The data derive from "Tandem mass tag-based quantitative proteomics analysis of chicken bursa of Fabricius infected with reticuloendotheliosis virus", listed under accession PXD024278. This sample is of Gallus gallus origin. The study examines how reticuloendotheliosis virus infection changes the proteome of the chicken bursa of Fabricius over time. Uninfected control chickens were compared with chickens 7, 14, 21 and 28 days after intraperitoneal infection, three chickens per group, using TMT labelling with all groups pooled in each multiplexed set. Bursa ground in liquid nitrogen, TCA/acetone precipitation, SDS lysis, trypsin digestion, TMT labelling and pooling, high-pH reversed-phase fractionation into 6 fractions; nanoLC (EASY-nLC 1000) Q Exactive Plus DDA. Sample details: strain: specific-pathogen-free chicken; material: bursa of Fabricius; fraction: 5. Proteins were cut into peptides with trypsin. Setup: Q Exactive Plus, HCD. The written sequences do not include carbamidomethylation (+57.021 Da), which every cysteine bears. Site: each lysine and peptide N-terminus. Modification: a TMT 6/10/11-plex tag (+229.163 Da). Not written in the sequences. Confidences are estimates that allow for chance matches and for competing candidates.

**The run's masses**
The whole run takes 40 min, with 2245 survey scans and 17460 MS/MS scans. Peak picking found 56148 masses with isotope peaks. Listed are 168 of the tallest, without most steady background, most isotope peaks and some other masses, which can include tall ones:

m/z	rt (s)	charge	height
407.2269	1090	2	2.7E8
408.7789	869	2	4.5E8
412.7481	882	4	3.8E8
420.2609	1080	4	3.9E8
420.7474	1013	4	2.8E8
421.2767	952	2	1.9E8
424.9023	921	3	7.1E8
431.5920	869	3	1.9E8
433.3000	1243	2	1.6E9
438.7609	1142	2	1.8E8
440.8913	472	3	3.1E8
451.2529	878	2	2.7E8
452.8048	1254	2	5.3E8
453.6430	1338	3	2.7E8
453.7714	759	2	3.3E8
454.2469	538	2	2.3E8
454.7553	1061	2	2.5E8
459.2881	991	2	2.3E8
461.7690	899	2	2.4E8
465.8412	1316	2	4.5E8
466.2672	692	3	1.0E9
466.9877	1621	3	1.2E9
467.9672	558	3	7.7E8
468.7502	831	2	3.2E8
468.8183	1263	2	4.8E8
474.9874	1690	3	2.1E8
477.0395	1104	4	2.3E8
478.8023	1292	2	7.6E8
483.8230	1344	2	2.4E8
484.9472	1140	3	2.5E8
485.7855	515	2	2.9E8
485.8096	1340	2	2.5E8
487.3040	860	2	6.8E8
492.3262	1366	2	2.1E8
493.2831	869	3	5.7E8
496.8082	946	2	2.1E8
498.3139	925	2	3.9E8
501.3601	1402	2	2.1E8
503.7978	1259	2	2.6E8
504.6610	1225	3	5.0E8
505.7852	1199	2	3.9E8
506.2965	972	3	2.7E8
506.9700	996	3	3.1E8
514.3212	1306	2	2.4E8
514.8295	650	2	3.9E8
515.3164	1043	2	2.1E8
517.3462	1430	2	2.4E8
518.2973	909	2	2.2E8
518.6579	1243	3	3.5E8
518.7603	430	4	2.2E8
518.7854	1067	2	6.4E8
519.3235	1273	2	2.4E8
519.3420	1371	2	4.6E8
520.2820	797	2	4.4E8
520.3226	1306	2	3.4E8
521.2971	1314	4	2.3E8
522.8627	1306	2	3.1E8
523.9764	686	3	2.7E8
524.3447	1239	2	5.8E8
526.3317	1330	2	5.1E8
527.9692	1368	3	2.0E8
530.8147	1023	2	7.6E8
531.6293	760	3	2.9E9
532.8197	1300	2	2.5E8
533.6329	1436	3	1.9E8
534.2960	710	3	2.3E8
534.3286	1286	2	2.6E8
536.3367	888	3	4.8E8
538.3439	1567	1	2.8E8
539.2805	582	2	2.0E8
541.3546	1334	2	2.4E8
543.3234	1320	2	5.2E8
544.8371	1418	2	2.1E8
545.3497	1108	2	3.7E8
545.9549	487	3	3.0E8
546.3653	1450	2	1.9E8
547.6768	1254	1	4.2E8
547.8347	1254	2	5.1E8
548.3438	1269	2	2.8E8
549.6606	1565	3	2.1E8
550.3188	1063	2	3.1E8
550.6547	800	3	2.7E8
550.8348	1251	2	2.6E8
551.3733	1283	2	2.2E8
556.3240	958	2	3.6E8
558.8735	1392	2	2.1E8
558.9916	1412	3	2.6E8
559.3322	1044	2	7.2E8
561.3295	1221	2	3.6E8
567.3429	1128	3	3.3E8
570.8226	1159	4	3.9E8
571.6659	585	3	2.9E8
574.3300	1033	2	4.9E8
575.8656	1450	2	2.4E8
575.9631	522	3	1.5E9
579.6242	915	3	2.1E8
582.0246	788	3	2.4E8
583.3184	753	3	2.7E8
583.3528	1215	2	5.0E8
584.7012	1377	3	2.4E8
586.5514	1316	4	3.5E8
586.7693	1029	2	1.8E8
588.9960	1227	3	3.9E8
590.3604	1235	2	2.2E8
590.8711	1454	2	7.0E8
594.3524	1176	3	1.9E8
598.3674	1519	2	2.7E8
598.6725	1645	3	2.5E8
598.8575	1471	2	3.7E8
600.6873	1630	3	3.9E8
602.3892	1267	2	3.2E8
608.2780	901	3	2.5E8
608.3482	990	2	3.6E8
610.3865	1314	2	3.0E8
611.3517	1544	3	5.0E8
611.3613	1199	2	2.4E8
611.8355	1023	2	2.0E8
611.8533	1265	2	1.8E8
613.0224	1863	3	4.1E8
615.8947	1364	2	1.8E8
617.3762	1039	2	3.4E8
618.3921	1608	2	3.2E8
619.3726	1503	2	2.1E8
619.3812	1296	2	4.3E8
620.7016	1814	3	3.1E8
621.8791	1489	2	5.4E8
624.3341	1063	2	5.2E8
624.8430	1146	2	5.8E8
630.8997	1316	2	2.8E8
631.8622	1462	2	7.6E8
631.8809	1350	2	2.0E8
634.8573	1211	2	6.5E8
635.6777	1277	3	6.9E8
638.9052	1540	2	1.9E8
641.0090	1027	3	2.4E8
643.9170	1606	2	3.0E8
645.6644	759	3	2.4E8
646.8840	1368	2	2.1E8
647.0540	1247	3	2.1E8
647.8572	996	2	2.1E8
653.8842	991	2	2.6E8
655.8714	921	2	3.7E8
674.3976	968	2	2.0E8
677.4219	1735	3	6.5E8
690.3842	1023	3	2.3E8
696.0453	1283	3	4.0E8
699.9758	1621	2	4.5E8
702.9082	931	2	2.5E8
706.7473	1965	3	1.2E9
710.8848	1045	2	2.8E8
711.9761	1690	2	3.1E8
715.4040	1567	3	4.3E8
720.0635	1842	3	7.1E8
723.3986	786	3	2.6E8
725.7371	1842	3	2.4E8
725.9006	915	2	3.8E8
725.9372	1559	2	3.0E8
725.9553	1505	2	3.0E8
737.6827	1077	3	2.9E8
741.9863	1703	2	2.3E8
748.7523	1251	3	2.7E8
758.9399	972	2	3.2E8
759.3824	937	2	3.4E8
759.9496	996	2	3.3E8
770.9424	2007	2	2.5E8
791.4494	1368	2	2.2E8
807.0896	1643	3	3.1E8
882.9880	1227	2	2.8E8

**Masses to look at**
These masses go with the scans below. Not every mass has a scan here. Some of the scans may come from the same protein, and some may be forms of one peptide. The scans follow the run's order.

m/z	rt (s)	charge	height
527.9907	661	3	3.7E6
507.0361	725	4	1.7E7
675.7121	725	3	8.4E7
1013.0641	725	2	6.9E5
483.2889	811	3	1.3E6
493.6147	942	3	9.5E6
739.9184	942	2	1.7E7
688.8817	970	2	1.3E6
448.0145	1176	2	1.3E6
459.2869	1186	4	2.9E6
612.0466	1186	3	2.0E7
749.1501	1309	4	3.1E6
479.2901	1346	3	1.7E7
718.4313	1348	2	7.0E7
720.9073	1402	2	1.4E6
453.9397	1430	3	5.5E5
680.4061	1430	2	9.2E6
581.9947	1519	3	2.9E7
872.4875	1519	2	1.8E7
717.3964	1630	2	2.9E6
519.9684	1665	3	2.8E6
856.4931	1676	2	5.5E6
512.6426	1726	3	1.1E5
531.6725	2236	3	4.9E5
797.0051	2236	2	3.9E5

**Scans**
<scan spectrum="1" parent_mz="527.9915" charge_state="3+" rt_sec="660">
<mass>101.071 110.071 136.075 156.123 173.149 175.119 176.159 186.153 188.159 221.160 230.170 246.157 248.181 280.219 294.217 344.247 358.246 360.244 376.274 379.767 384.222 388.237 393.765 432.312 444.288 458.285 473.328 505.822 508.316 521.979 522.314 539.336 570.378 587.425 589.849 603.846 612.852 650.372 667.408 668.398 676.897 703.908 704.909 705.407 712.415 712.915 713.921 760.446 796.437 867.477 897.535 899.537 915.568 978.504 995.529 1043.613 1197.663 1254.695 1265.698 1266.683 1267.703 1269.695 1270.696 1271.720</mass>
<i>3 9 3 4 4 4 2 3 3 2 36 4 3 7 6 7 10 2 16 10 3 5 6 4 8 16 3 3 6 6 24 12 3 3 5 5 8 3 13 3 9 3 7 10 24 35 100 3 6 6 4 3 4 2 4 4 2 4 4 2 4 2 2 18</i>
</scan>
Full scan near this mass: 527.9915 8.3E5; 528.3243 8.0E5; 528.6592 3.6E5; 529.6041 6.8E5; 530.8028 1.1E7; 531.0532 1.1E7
Fragment ions:
- y1, 376.274
- y2, 539.336
- y4, 796.437
- y5, 867.477
- y6, 995.529
- b1, 587.425
- b1^2+, 294.217
- b2^2+, 358.246
- b3^2+, 393.765
- b4, 915.568
- b4^2+, 458.285
- b5, 1043.613
- b5^2+, 522.314
- b6^2+, 603.846
- y3-NH3, 650.372
- y6-NH3, 978.504
- parent-H2O^3+, 521.979
- Q immonium, 101.071
- Y immonium, 136.075
- intact tag, 230.170
Sequence: KQAEQYK, 99%
Source protein: Myosin-11 (MYH11, P10587)

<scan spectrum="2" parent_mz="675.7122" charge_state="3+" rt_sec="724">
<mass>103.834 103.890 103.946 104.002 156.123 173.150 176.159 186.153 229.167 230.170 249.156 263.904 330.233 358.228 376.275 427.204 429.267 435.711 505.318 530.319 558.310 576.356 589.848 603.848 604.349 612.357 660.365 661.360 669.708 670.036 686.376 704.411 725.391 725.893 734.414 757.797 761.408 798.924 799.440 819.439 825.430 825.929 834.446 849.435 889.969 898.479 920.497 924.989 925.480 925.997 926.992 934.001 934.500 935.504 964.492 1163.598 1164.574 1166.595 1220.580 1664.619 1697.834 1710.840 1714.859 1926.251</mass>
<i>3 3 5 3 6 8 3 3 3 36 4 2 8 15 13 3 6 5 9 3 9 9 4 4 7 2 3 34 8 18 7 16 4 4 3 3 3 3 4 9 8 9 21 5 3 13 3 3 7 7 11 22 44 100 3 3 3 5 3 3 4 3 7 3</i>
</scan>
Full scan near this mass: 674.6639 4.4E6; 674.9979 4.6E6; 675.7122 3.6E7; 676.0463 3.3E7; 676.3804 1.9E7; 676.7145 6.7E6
Fragment ions:
- y1, 376.275
- y2, 505.318
- y3, 576.356
- y4, 704.411
- y5, 819.439
- y8^2+, 734.414
- y9^2+, 798.924
- y10^2+, 834.446
- b1, 358.228
- b2, 429.267
- b3, 558.310
- b4, 686.376
- b5, 849.435
- b6^2+, 603.848
- b7^2+, 661.360
- b8^2+, 725.391
- b10^2+, 825.430
- y8-NH3^2+, 725.893
- y10-NH3^2+, 825.929
- a1, 330.233
- a3, 530.319
- parent-H2O^3+, 669.708
- parent-NH3^3+, 670.036
- intact tag, 230.170
Sequence: QAEQYKDQAEK, 99%
Source protein: Myosin-11 (MYH11, P10587)

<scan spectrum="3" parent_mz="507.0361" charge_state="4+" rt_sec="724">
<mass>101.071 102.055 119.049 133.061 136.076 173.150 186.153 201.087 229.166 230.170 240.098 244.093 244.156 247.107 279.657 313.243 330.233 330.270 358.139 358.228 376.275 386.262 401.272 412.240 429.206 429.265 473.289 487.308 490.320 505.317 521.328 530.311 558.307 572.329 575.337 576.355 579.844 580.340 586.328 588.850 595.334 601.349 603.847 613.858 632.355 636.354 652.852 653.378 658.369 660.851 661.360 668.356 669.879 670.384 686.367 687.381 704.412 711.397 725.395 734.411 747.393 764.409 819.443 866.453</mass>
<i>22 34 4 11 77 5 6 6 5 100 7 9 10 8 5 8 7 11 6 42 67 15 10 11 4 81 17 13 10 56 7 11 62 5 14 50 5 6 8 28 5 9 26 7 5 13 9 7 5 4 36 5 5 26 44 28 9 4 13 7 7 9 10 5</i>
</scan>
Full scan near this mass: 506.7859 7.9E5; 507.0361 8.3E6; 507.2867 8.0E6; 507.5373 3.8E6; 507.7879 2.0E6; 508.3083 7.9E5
The same neutral mass as scan 2, at another charge and at about the same time. The peaks in common include scan 2's b7^2+, b8^2+, y1, y2, y3, y4, y5 and y8^2+.
Fragment ions:
- y1, 376.275
- y2, 505.317
- y3, 576.355
- y4, 704.412
- y5, 819.443
- y6^2+, 588.850
- y7^2+, 670.384
- y8^2+, 734.411
- b1, 358.228
- b2, 429.265
- b3, 558.307
- b4, 686.367
- b6^2+, 603.847
- b7^2+, 661.360
- b8^2+, 725.395
- y2-H2O, 487.308
- y2-H2O^2+, 244.156
- y4-NH3, 687.381
- y6-H2O^2+, 579.844
- y6-NH3^2+, 580.340
- b2-NH3, 412.240
- b4-H2O, 668.356
- b6-NH3^2+, 595.334
- b7-NH3^2+, 652.852
- a1, 330.233
- a2, 401.272
- a3, 530.311
- a4, 658.369
- internal AE, 201.087
- internal DQ, 244.093
- internal KD, 473.289
- internal YK, 521.328
- internal KDQ, 601.349
- internal YKD, 636.354
- internal QYKD, 764.409
- Q immonium, 101.071
- E immonium, 102.055
- Y immonium, 136.076
- intact tag, 230.170
Sequence: QAEQYKDQAEK, 99%
Source protein: Myosin-11 (MYH11, P10587)

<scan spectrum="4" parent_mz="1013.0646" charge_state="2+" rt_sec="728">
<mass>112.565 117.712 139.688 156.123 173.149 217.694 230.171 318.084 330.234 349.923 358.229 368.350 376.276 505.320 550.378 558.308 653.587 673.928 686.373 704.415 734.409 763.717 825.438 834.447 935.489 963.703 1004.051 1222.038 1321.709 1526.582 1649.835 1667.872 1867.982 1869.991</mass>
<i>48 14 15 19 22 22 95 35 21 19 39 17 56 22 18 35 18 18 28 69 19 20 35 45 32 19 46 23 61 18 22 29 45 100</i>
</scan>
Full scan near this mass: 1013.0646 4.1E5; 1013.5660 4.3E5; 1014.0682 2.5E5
Same neutral mass as scan 2, at another charge and at about the same time. Shared peaks include scan 2's b3, b4, b10^2+, y1, y2, y4, y8^2+ and y10^2+.
Fragment ions:
- y1, 376.276
- y2, 505.320
- y4, 704.415
- y8^2+, 734.409
- y10, 1667.872
- y10^2+, 834.447
- b1, 358.229
- b3, 558.308
- b4, 686.373
- b7, 1321.709
- b10, 1649.835
- b10^2+, 825.438
- a1, 330.234
- parent-H2O^2+, 1004.051
- intact tag, 230.171
Sequence: QAEQYKDQAEK, 98%
Source protein: Myosin-11 (MYH11, P10587)

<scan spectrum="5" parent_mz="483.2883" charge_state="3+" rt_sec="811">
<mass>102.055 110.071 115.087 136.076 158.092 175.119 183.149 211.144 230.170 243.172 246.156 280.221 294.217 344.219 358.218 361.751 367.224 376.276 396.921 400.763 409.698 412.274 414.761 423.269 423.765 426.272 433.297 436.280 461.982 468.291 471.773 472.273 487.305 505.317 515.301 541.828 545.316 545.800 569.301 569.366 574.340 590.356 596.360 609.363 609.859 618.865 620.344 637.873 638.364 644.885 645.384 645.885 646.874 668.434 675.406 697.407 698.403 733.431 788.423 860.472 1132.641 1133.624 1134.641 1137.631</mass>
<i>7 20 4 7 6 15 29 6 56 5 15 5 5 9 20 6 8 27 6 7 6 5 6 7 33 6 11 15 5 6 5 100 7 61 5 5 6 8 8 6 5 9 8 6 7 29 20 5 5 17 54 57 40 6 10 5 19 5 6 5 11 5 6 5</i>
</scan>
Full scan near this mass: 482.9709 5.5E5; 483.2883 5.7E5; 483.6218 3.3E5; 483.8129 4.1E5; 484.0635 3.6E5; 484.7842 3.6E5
Fragment ions:
- y1, 376.276
- y2, 505.317
- y3, 620.344
- y4, 733.431
- b2^2+, 243.172
- b4^2+, 358.218
- b5^2+, 414.761
- b6^2+, 472.273
- y2-H2O, 487.305
- b3-NH3, 569.366
- b4-NH3, 698.403
- E immonium, 102.055
- intact tag, 230.170
Sequence: VRTELN(+0.98)EK, 99%
Source protein: Myosin-11 (MYH11, P10587)

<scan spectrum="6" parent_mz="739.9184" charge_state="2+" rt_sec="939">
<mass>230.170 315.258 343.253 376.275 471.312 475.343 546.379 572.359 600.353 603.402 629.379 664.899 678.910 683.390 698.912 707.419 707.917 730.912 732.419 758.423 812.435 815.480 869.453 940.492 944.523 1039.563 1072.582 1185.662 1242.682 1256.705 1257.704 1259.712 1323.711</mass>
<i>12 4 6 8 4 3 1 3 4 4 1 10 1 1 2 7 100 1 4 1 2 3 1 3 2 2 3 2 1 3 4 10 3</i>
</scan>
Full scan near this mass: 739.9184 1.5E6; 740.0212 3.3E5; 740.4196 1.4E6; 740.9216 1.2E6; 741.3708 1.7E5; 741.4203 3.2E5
Fragment ions:
- y1, 376.275
- y2, 475.343
- y3, 546.379
- y4, 603.402
- b1, 343.253
- b2, 471.312
- b3, 600.353
- y6-CH4SO, 815.480
- y7-CH4SO, 944.523
- y8-CH4SO, 1072.582
- b4-CH4SO, 683.390
- b5-CH4SO, 812.435
- b6-CH4SO, 869.453
- b7-CH4SO, 940.492
- b8-CH4SO, 1039.563
- a1, 315.258
- a3, 572.359
- parent-CH4SO^2+, 707.917
- parent-H2O^2+, 730.912
- intact tag, 230.170
Sequence: LQEM(+15.99)EGAVK, 99%
Source protein: Myosin-11 (MYH11, P10587)

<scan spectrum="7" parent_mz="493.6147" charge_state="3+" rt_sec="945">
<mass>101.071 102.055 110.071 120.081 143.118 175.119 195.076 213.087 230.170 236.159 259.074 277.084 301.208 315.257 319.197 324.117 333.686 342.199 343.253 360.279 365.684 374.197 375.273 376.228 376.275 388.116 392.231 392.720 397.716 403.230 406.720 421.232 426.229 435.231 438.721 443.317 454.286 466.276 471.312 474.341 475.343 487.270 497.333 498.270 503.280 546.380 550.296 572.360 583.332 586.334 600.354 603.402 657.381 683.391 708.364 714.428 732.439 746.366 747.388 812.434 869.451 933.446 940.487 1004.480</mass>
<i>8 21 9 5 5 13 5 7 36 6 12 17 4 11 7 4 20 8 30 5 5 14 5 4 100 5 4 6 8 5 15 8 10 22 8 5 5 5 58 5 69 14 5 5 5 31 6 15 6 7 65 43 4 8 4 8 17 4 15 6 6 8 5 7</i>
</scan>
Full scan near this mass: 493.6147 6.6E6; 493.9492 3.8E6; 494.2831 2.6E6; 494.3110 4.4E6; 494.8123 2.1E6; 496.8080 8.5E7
Same neutral mass as scan 6, in a different charge state and at about the same time. Recurring here: scan 6's b1, b2, b3, y1, y2, y3 and y4.
Fragment ions:
- y1, 376.275
- y2, 475.343
- y3, 546.380
- y4, 603.402
- y5, 732.439
- b1, 343.253
- b2, 471.312
- b3, 600.354
- b4, 747.388
- b6, 933.446
- b7, 1004.480
- y5-H2O, 714.428
- b2-NH3, 454.286
- b3-NH3, 583.332
- b4-CH4SO, 683.391
- b5-CH4SO, 812.434
- b6-CH4SO, 869.451
- b7-CH4SO, 940.487
- a1, 315.257
- a2, 443.317
- a3, 572.360
- internal EM(+15.99)-H2O, 259.074
- internal EM(+15.99), 277.084
- Q immonium, 101.071
- E immonium, 102.055
- intact tag, 230.170
Sequence: LQEM(+15.99)EGAVK, 99%
Source protein: Myosin-11 (MYH11, P10587)

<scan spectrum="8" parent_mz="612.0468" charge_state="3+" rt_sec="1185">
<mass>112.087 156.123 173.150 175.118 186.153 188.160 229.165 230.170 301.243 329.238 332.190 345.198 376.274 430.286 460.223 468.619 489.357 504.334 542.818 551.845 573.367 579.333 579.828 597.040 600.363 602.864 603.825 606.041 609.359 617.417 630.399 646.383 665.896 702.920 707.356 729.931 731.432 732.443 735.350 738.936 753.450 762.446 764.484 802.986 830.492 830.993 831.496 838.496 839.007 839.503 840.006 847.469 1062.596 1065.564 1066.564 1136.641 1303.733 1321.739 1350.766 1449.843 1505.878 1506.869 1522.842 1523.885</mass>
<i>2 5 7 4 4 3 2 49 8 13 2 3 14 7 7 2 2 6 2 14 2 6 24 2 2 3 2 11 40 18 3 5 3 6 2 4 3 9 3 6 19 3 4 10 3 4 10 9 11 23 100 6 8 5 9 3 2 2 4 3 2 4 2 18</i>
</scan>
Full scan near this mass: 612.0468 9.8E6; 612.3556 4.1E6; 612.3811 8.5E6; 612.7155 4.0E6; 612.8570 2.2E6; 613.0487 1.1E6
Fragment ions:
- y1, 376.274
- y2, 504.334
- y3, 617.417
- y4, 732.443
- y5, 847.469
- y6^2+, 602.864
- y7^2+, 646.383
- y8^2+, 702.920
- y9, 1505.878
- y9^2+, 753.450
- b1, 329.238
- b2, 430.286
- b4, 630.399
- b6^2+, 551.845
- b7^2+, 609.359
- b8^2+, 665.896
- b9^2+, 729.931
- a1, 301.243
- parent-H2O^3+, 606.041
- intact tag, 230.170
Sequence: VTLSKDDIQK, 99%
Source protein: Myosin-11 (MYH11, P10587)

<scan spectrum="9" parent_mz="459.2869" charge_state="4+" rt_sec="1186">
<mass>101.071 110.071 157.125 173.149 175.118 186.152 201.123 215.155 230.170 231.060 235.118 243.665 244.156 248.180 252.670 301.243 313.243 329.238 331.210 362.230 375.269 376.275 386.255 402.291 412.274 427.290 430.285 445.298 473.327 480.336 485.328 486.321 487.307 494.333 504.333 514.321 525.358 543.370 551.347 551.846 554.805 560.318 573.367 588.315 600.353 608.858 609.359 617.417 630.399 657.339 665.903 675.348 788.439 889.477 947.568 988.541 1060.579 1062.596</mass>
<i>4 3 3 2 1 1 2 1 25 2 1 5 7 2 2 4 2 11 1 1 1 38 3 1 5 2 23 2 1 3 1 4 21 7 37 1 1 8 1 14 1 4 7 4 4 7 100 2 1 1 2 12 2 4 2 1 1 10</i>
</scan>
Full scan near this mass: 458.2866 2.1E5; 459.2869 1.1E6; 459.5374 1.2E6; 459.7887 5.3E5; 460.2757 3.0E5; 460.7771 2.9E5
The same neutral mass as scan 8, in a different charge state and at about the same time. The peaks in common include scan 8's b2, b4, b6^2+, b7^2+, b8^2+, y1, y2 and y3.
Fragment ions:
- y1, 376.275
- y2, 504.333
- y2^2+, 252.670
- y3, 617.417
- b1, 329.238
- b2, 430.285
- b3, 543.370
- b4, 630.399
- b5^2+, 494.333
- b6^2+, 551.846
- b7^2+, 609.359
- b8^2+, 665.903
- y2-H2O, 486.321
- y2-NH3, 487.307
- y2-NH3^2+, 244.156
- b2-H2O, 412.274
- b3-H2O, 525.358
- b5-H2O^2+, 485.328
- b7-H2O^2+, 600.353
- a1, 301.243
- a2, 402.291
- internal LS, 201.123
- internal DD, 231.060
- internal SK, 445.298
- internal KDD, 588.315
- internal SKDD, 675.348
- Q immonium, 101.071
- intact tag, 230.170
Sequence: VTLSKDDIQK, 99%
Source protein: Myosin-11 (MYH11, P10587)

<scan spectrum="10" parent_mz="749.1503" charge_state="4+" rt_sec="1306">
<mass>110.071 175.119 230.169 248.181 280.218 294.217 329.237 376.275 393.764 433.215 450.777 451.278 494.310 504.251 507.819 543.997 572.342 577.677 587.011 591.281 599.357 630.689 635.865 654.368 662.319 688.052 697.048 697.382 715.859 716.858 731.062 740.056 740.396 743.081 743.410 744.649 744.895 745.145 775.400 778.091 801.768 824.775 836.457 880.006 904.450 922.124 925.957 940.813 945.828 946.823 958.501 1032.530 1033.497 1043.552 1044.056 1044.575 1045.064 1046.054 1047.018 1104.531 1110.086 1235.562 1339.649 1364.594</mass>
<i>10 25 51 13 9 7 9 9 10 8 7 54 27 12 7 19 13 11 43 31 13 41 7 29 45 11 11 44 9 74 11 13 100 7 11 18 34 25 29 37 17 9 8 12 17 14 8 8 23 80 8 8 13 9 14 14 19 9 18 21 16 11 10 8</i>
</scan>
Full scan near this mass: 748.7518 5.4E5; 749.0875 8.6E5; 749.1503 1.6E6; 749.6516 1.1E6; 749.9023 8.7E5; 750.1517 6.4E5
Fragment ions:
- y1, 175.119
- y4, 433.215
- y5, 504.251
- y6, 591.281
- y7, 662.319
- y8, 775.400
- y9, 904.450
- y10, 1033.497
- y11, 1104.531
- y12, 1235.562
- y13, 1364.594
- y15^2+, 925.957
- y17^2+, 1047.018
- b1^2+, 294.217
- b3^2+, 393.764
- b4^2+, 451.278
- b5^2+, 507.819
- b6^2+, 572.342
- b8^3+, 543.997
- b9^2+, 880.006
- b9^3+, 587.011
- b10^3+, 630.689
- b11^3+, 654.368
- b12^3+, 697.382
- b13^2+, 1110.086
- b13^3+, 740.396
- b14^3+, 778.091
- b15^3+, 801.768
- parent-H2O^4+, 744.649
- parent-NH3^4+, 744.895
- intact tag, 230.169
- parent-NH3^4+ 13C, 745.145
Sequence: KQADLEKEEMAEELASANSGR, 99%
Source protein: Myosin-11 (MYH11, P10587)

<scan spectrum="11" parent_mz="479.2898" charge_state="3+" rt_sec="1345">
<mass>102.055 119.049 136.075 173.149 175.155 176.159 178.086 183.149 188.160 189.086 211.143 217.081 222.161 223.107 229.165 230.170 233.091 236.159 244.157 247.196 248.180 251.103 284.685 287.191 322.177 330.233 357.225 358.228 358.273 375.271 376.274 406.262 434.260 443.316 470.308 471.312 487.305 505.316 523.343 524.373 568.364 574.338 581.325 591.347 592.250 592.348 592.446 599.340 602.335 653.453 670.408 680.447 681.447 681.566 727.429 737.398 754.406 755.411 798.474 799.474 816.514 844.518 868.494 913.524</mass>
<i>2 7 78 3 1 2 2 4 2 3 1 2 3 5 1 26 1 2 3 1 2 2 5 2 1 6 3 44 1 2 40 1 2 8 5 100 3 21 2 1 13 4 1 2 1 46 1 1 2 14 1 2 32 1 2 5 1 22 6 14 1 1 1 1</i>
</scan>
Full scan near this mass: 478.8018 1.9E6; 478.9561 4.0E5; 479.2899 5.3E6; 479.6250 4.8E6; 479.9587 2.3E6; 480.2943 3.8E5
Fragment ions:
- y1, 376.274
- y2, 505.316
- y3, 592.348
- y4, 755.411
- y5, 868.494
- b1, 358.228
- b2, 471.312
- b3, 568.364
- b4, 681.447
- b5, 844.518
- y2-H2O, 487.305
- y2-H2O^2+, 244.157
- y3-H2O, 574.338
- y4-H2O, 737.398
- b6-H2O, 913.524
- a1, 330.233
- a2, 443.316
- a4, 653.453
- a5, 816.514
- internal LP-CO, 183.149
- internal SE-CO, 189.086
- internal LP, 211.143
- internal SE, 217.081
- internal YS-CO, 223.107
- internal YS-H2O, 233.091
- internal YS, 251.103
- E immonium, 102.055
- Y immonium, 136.075
- intact tag, 230.170
Sequence: QLPIYSEK, 99%
Source protein: Myosin-11 (MYH11, P10587)

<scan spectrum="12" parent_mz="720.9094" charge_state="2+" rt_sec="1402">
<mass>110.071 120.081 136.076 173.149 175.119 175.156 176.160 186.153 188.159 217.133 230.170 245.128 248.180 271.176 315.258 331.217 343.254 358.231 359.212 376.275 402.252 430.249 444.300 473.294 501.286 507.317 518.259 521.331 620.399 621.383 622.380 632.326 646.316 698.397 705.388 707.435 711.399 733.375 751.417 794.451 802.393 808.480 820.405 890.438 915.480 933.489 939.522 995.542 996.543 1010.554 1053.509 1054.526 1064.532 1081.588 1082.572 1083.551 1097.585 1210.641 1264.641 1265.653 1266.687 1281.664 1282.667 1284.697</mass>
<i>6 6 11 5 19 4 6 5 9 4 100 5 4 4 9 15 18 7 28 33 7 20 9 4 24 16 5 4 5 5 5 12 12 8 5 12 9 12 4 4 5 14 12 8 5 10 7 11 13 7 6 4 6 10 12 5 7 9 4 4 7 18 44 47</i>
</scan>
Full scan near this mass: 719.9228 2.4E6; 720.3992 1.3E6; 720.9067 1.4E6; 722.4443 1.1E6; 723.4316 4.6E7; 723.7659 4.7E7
Fragment ions:
- y1, 376.275
- y2, 507.317
- y3, 620.399
- y4, 707.435
- y5, 808.480
- y6, 939.522
- y7, 1010.554
- y8, 1081.588
- b1, 359.212
- b2, 430.249
- b3, 501.286
- b4, 632.326
- b5, 733.375
- b6, 820.405
- b7, 933.489
- b8, 1064.532
- b6-H2O, 802.393
- b7-H2O, 915.480
- a1, 331.217
- a2, 402.252
- a3, 473.294
- parent-H2O^2+, 711.399
- intact tag, 230.170
Sequence: EAAMTSLMK selected as M+1, 90%
Source protein: Tubulin-specific chaperone D (TBCD, Q5ZI87)

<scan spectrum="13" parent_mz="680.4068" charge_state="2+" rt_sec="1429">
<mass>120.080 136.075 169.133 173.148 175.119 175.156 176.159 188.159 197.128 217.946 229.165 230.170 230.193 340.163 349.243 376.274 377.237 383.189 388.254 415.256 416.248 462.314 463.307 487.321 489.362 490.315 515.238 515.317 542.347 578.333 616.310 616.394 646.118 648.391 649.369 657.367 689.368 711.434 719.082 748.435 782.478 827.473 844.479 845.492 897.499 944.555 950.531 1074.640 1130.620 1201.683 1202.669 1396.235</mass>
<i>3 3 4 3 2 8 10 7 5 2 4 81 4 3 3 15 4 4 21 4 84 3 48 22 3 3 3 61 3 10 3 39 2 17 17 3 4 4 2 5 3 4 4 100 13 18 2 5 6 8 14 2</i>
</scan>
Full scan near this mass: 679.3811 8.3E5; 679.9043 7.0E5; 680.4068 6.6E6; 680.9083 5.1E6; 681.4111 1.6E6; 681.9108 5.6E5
Fragment ions:
- y1, 376.274
- y2, 463.307
- y3, 578.333
- y4, 649.369
- y5, 748.435
- y6, 845.492
- y7, 944.555
- b1, 416.248
- b2, 515.317
- b4, 711.434
- b5, 782.478
- b6, 897.499
- y6-H2O, 827.473
- a1, 388.254
- a2, 487.321
- internal VP-CO, 169.133
- internal VP, 197.128
- internal PVAD, 383.189
- intact tag, 230.170
Sequence: WVPVADSK, 99%
Source protein: BAF chromatin remodeling complex subunit BCL7B (BCL7B, A0A8V1AIU5)

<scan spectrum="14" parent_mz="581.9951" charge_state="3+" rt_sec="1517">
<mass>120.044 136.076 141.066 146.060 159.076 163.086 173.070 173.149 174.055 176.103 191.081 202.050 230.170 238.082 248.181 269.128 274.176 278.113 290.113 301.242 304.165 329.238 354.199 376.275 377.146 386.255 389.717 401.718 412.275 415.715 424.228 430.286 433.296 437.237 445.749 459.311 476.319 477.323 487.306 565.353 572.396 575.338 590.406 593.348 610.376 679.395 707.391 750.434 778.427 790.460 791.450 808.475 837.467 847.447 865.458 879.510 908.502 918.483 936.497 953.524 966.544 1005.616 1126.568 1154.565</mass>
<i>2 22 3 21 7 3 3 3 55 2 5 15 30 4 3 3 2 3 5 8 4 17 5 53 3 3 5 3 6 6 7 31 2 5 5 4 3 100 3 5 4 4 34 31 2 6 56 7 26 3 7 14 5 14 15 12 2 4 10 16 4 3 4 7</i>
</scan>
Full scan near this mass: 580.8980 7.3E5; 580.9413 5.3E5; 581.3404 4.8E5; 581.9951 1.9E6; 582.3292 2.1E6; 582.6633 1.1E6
Fragment ions:
- y1, 376.275
- y2, 477.323
- y3, 590.406
- y4, 808.475
- y5, 879.510
- y6, 966.544
- b1, 329.238
- b2, 430.286
- b3, 593.348
- b4, 707.391
- b5, 778.427
- b6, 865.458
- b7, 936.497
- b8, 1154.565
- y2-H2O, 459.311
- y3-H2O, 572.396
- y4-H2O, 790.460
- y4-NH3, 791.450
- b2-H2O, 412.275
- b3-H2O, 575.338
- b6-H2O, 847.447
- b7-H2O, 918.483
- a1, 301.242
- a3, 565.353
- a4, 679.395
- a5, 750.434
- a6, 837.467
- a7, 908.502
- a8, 1126.568
- internal AS-H2O, 141.066
- internal AS, 159.076
- internal YN, 278.113
- internal AW(+31.99), 290.113
- internal SAW(+31.99), 377.146
- Y immonium, 136.076
- intact tag, 230.170
Sequence: VTYNASAW(+31.99)LTK, 90%
Source protein: Myosin-11 (MYH11, P10587)

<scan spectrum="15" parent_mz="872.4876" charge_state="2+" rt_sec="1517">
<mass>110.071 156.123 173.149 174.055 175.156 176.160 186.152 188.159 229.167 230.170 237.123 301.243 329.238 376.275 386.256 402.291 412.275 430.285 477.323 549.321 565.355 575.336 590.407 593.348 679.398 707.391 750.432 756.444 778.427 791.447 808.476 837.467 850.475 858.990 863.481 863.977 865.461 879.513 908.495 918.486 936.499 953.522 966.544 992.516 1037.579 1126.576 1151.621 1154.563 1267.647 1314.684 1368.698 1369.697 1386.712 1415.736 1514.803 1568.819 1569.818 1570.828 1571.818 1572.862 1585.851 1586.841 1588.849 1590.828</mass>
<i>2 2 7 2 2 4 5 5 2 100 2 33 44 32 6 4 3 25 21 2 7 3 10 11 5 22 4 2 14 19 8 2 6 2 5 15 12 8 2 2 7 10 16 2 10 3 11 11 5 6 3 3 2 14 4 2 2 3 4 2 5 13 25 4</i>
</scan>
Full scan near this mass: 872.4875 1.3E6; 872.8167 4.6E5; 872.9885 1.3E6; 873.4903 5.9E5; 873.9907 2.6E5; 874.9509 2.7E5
The same neutral mass as scan 14, at another charge and at about the same time. Shared peaks include that scan's b7, b8, y1, y2, y3, y4, y5 and y6.
Fragment ions:
- y1, 376.275
- y2, 477.323
- y3, 590.407
- y4, 808.476
- y5, 879.513
- y6, 966.544
- y7, 1037.579
- y8, 1151.621
- y9, 1314.684
- y10, 1415.736
- b1, 329.238
- b2, 430.285
- b3, 593.348
- b4, 707.391
- b5, 778.427
- b6, 865.461
- b7, 936.499
- b8, 1154.563
- b9, 1267.647
- b10, 1368.698
- y4-NH3, 791.447
- b2-H2O, 412.275
- b3-H2O, 575.336
- b7-H2O, 918.486
- a1, 301.243
- a2, 402.291
- a3, 565.355
- a4, 679.398
- a5, 750.432
- a6, 837.467
- a8, 1126.576
- parent-H2O^2+, 863.481
- parent-NH3^2+, 863.977
- intact tag, 230.170
- b10 13C, 1369.697
Sequence: VTYNASAW(+31.99)LTK, 90%
Source protein: Myosin-11 (MYH11, P10587)

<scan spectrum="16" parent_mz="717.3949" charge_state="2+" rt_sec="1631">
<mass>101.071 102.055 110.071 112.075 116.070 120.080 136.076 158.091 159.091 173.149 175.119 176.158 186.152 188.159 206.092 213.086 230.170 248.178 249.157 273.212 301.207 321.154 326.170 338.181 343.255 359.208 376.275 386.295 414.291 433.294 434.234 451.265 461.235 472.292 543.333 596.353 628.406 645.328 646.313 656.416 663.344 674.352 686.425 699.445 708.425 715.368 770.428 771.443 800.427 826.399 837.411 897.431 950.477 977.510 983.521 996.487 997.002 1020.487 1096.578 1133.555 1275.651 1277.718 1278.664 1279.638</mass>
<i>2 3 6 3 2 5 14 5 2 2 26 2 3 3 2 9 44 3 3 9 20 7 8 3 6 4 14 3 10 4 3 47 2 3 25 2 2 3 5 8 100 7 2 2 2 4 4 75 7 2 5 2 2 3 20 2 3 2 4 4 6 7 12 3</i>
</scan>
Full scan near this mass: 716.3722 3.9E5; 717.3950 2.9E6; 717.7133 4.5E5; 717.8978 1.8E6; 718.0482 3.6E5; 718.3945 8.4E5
Fragment ions:
- y1, 175.119
- y2, 338.181
- y3, 451.265
- y5, 663.344
- b1, 301.207
- b2, 414.291
- b3, 543.333
- b4, 656.416
- b5, 771.443
- b7, 983.521
- y1-NH3, 158.091
- y2-NH3, 321.154
- y3-NH3, 434.234
- y5-NH3, 646.313
- a1, 273.212
- a2, 386.295
- internal DP, 213.086
- internal LDP, 326.170
- E immonium, 102.055
- Y immonium, 136.076
- intact tag, 230.170
Sequence: ALELDPN(+0.98)LYR, 99%
Source protein: Myosin-11 (MYH11, P10587)

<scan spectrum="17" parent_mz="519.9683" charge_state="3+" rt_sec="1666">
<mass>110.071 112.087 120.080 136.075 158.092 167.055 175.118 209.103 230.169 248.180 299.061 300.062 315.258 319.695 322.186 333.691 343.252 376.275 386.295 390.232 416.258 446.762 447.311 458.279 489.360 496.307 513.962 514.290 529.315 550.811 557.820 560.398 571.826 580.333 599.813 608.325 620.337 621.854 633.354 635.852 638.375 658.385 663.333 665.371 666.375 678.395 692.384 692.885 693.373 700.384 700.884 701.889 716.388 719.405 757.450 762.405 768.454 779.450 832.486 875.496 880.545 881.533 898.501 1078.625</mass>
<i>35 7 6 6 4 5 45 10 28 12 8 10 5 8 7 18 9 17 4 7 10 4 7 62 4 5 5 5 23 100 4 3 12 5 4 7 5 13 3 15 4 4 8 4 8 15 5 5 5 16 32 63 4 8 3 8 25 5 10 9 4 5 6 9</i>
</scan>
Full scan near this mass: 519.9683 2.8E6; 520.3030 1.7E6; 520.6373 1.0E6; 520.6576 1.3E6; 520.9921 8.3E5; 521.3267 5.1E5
Fragment ions:
- y1, 175.118
- y3, 416.258
- y7^2+, 446.762
- y9^2+, 550.811
- y10^2+, 608.325
- b1, 343.252
- b2, 458.279
- b3, 529.315
- b4, 666.375
- b4^2+, 333.691
- b5, 779.450
- b5^2+, 390.232
- b7^2+, 496.307
- b8^2+, 571.826
- b9^2+, 635.852
- b10^2+, 692.384
- y1-NH3, 158.092
- y5-NH3, 663.333
- y6-NH3, 762.405
- y7-NH3, 875.496
- y10-NH3^2+, 599.813
- a1, 315.258
- a4, 638.375
- parent-H2O^3+, 513.962
- parent-NH3^3+, 514.290
- internal AH, 209.103
- internal AHL, 322.186
- H immonium, 110.071
- R-NH3 immonium, 112.087
- intact tag, 230.169
- b10^2+ 13C, 692.885
Sequence: LDAHLVLEQLR with a sodium ion in place of a proton (+21.982 Da); the site is not settled, 90%
Source protein: Myosin-11 (MYH11, P10587)

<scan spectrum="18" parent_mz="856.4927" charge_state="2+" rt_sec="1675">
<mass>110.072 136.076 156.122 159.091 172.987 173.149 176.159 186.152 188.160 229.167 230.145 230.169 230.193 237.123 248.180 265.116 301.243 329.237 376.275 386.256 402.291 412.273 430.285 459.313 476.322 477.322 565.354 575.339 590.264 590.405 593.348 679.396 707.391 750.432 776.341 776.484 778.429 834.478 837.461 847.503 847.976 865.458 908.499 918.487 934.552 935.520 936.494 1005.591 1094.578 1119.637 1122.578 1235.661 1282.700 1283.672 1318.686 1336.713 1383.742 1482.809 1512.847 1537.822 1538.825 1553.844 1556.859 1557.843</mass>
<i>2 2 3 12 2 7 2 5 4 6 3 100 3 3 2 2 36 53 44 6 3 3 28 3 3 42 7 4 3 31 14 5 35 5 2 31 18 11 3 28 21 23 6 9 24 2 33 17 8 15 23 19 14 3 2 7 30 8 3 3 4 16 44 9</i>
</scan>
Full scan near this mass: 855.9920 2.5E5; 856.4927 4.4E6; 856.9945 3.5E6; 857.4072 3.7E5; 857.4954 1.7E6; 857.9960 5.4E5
Against scan 15, this peptide measures about 31.99 Da lighter. The peaks in common include scan 15's b3, b4, b5, b6, b7, y1, y2 and y3. Shifted by that mass: scan 15's b8 to 1122.578, b9 to 1235.661, b10 to 1336.713, y4 to 776.484, y6 to 934.552.
Fragment ions:
- y1, 376.275
- y2, 477.322
- y3, 590.405
- y4, 776.484
- y6, 934.552
- y7, 1005.591
- y8, 1119.637
- y9, 1282.700
- y10, 1383.742
- b1, 329.237
- b2, 430.285
- b3, 593.348
- b4, 707.391
- b5, 778.429
- b6, 865.458
- b7, 936.494
- b8, 1122.578
- b9, 1235.661
- b10, 1336.713
- y2-H2O, 459.313
- b2-H2O, 412.273
- b3-H2O, 575.339
- b7-H2O, 918.487
- b10-H2O, 1318.686
- a1, 301.243
- a2, 402.291
- a3, 565.354
- a4, 679.396
- a5, 750.432
- a6, 837.461
- a7, 908.499
- a8, 1094.578
- parent-NH3^2+, 847.976
- internal TY-CO, 237.123
- internal TY, 265.116
- Y immonium, 136.076
- W immonium, 159.091
- intact tag, 230.169
Sequence: VTYNASAWLTK, 99%
Source protein: Myosin-11 (MYH11, P10587)

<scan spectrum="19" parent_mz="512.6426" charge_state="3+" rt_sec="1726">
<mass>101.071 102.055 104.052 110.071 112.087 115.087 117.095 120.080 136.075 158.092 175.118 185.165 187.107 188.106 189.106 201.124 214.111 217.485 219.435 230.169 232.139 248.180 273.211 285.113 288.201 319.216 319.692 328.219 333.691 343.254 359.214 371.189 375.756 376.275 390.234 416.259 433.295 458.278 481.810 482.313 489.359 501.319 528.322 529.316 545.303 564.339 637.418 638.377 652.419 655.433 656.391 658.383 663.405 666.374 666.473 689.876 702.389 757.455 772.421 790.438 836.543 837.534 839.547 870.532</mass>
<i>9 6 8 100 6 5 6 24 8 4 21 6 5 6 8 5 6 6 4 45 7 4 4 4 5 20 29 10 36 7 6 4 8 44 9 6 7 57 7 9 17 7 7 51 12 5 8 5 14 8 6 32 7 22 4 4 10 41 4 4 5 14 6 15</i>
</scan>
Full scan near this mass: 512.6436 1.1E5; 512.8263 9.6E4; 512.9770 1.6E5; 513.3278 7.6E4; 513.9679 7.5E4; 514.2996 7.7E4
Relative to scan 17, the neutral mass is about 21.98 Da lighter. Shared peaks include scan 17's b1, b2, b3, b4, b4^2+, b5^2+, y1 and y3.
Fragment ions:
- y1, 175.118
- y2, 288.201
- y3, 416.259
- y4, 545.303
- y5, 658.383
- y6, 757.455
- y7, 870.532
- b1, 343.254
- b2, 458.278
- b3, 529.316
- b4, 666.374
- b4^2+, 333.691
- b5^2+, 390.234
- y1-NH3, 158.092
- a3, 501.319
- a4, 638.377
- internal LEQ, 371.189
- Q immonium, 101.071
- E immonium, 102.055
- H immonium, 110.071
- R-NH3 immonium, 112.087
- intact tag, 230.169
Sequence: LDAHLVLEQLR, 99%
Source protein: Myosin-11 (MYH11, P10587)

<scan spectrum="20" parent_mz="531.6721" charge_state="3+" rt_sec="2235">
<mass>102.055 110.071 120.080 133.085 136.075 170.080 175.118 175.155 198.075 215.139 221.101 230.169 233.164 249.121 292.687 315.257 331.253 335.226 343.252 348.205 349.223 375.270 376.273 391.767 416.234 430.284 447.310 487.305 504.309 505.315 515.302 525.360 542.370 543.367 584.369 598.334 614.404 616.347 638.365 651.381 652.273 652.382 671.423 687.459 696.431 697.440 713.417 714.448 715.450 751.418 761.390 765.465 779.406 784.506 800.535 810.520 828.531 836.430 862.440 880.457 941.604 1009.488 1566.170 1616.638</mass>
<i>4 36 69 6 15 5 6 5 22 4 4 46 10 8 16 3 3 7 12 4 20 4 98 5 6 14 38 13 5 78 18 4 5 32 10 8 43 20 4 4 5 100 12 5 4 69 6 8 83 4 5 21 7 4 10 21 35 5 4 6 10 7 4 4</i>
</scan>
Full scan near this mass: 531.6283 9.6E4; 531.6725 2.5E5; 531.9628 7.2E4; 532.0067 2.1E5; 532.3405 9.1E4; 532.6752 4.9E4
Fragment ions:
- y1, 376.273
- y2, 505.315
- y3, 652.382
- y4, 765.465
- b1, 343.252
- b2, 430.284
- b3, 543.367
- b4, 614.404
- b5, 715.450
- b6, 828.531
- y2-H2O, 487.305
- b3-H2O, 525.360
- b5-H2O, 697.440
- b6-H2O, 810.520
- a1, 315.257
- a5, 687.459
- a6, 800.535
- internal TL, 215.139
- E immonium, 102.055
- F immonium, 120.080
- intact tag, 230.169
Sequence: ISLATLLFEK, 99%
Source protein: Ribosomal oxygenase 1 (RIOX1, Q5ZMM1)
Likely co-fragmented peptide: DAVTYTEHAK [z=3] - b2 416.234, y2 447.310, b3 515.302, y3 584.369, b4 616.347, b5 779.406, b6 880.457

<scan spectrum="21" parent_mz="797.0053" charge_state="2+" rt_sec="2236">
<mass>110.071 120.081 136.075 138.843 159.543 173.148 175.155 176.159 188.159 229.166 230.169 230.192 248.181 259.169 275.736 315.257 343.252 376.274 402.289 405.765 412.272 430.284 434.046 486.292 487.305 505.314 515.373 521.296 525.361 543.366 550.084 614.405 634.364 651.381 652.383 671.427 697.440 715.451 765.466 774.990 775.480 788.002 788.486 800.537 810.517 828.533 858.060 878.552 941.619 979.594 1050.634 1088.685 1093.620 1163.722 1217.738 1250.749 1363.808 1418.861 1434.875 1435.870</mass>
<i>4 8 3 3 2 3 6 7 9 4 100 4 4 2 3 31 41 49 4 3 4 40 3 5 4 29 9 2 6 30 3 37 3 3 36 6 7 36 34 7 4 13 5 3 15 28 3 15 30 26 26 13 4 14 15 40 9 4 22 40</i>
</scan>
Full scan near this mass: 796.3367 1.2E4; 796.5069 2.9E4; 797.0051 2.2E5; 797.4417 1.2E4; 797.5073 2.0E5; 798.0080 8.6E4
Same neutral mass as scan 20, in a different charge state and at about the same time. The peaks in common include that scan's b3, b4, b5, b6, y1, y2, y3 and y4.
Fragment ions:
- y1, 376.274
- y2, 505.314
- y3, 652.383
- y4, 765.466
- y5, 878.552
- y6, 979.594
- y7, 1050.634
- y8, 1163.722
- y9, 1250.749
- b1, 343.252
- b2, 430.284
- b3, 543.366
- b4, 614.405
- b5, 715.451
- b6, 828.533
- b7, 941.619
- b8, 1088.685
- b9, 1217.738
- y2-H2O, 487.305
- b2-H2O, 412.272
- b3-H2O, 525.361
- b5-H2O, 697.440
- b6-H2O, 810.517
- a1, 315.257
- a2, 402.289
- a3, 515.373
- a6, 800.537
- parent-H2O^2+, 788.002
- parent-NH3^2+, 788.486
- F immonium, 120.081
- intact tag, 230.169
Sequence: ISLATLLFEK, 99%
Source protein: Ribosomal oxygenase 1 (RIOX1, Q5ZMM1)

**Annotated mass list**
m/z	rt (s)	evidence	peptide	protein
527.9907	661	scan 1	KQAEQYK	MYH11
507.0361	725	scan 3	QAEQYKDQAEK	MYH11
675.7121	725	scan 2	QAEQYKDQAEK	MYH11
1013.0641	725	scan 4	QAEQYKDQAEK	MYH11
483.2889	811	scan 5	VRTELN(+0.98)EK	MYH11
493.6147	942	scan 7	LQEM(+15.99)EGAVK	MYH11
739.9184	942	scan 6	LQEM(+15.99)EGAVK	MYH11
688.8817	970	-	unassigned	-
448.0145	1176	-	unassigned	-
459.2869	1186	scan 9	VTLSKDDIQK	MYH11
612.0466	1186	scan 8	VTLSKDDIQK	MYH11
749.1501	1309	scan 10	KQADLEKEEMAEELASANSGR	MYH11
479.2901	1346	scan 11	QLPIYSEK	MYH11
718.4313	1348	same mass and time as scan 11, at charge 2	QLPIYSEK	MYH11
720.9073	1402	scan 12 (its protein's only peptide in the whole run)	EAAMTSLMK selected as M+1	TBCD (rests on one peptide)
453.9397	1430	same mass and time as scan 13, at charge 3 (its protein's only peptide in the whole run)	WVPVADSK	BCL7B (rests on one peptide)
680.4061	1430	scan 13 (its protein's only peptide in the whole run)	WVPVADSK	BCL7B (rests on one peptide)
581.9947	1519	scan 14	VTYNASAW(+31.99)LTK	MYH11
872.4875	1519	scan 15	VTYNASAW(+31.99)LTK	MYH11
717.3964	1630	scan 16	ALELDPN(+0.98)LYR	MYH11
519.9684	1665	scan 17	LDAHLVLEQLR with a sodium ion in place of a proton (+21.982 Da) (unlocalised)	MYH11
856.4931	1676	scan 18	VTYNASAWLTK	MYH11
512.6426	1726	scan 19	LDAHLVLEQLR	MYH11
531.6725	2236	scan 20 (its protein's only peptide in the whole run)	ISLATLLFEK	RIOX1 (rests on one peptide)
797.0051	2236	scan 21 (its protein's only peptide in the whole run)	ISLATLLFEK	RIOX1 (rests on one peptide)

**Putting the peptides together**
- Scans 1, 2, 3, 4, 5, 6, 7, 8, 9, 10, 11, 14, 15, 16, 17, 18 and 19: 10 peptides of Myosin-11 (MYH11, P10587). These scans cover residues 68-77, 129-136, 590-600, 696-706, 759-768, 1280-1287, 1710-1730, 1807-1815 and 1869-1880 of its 1979 residues.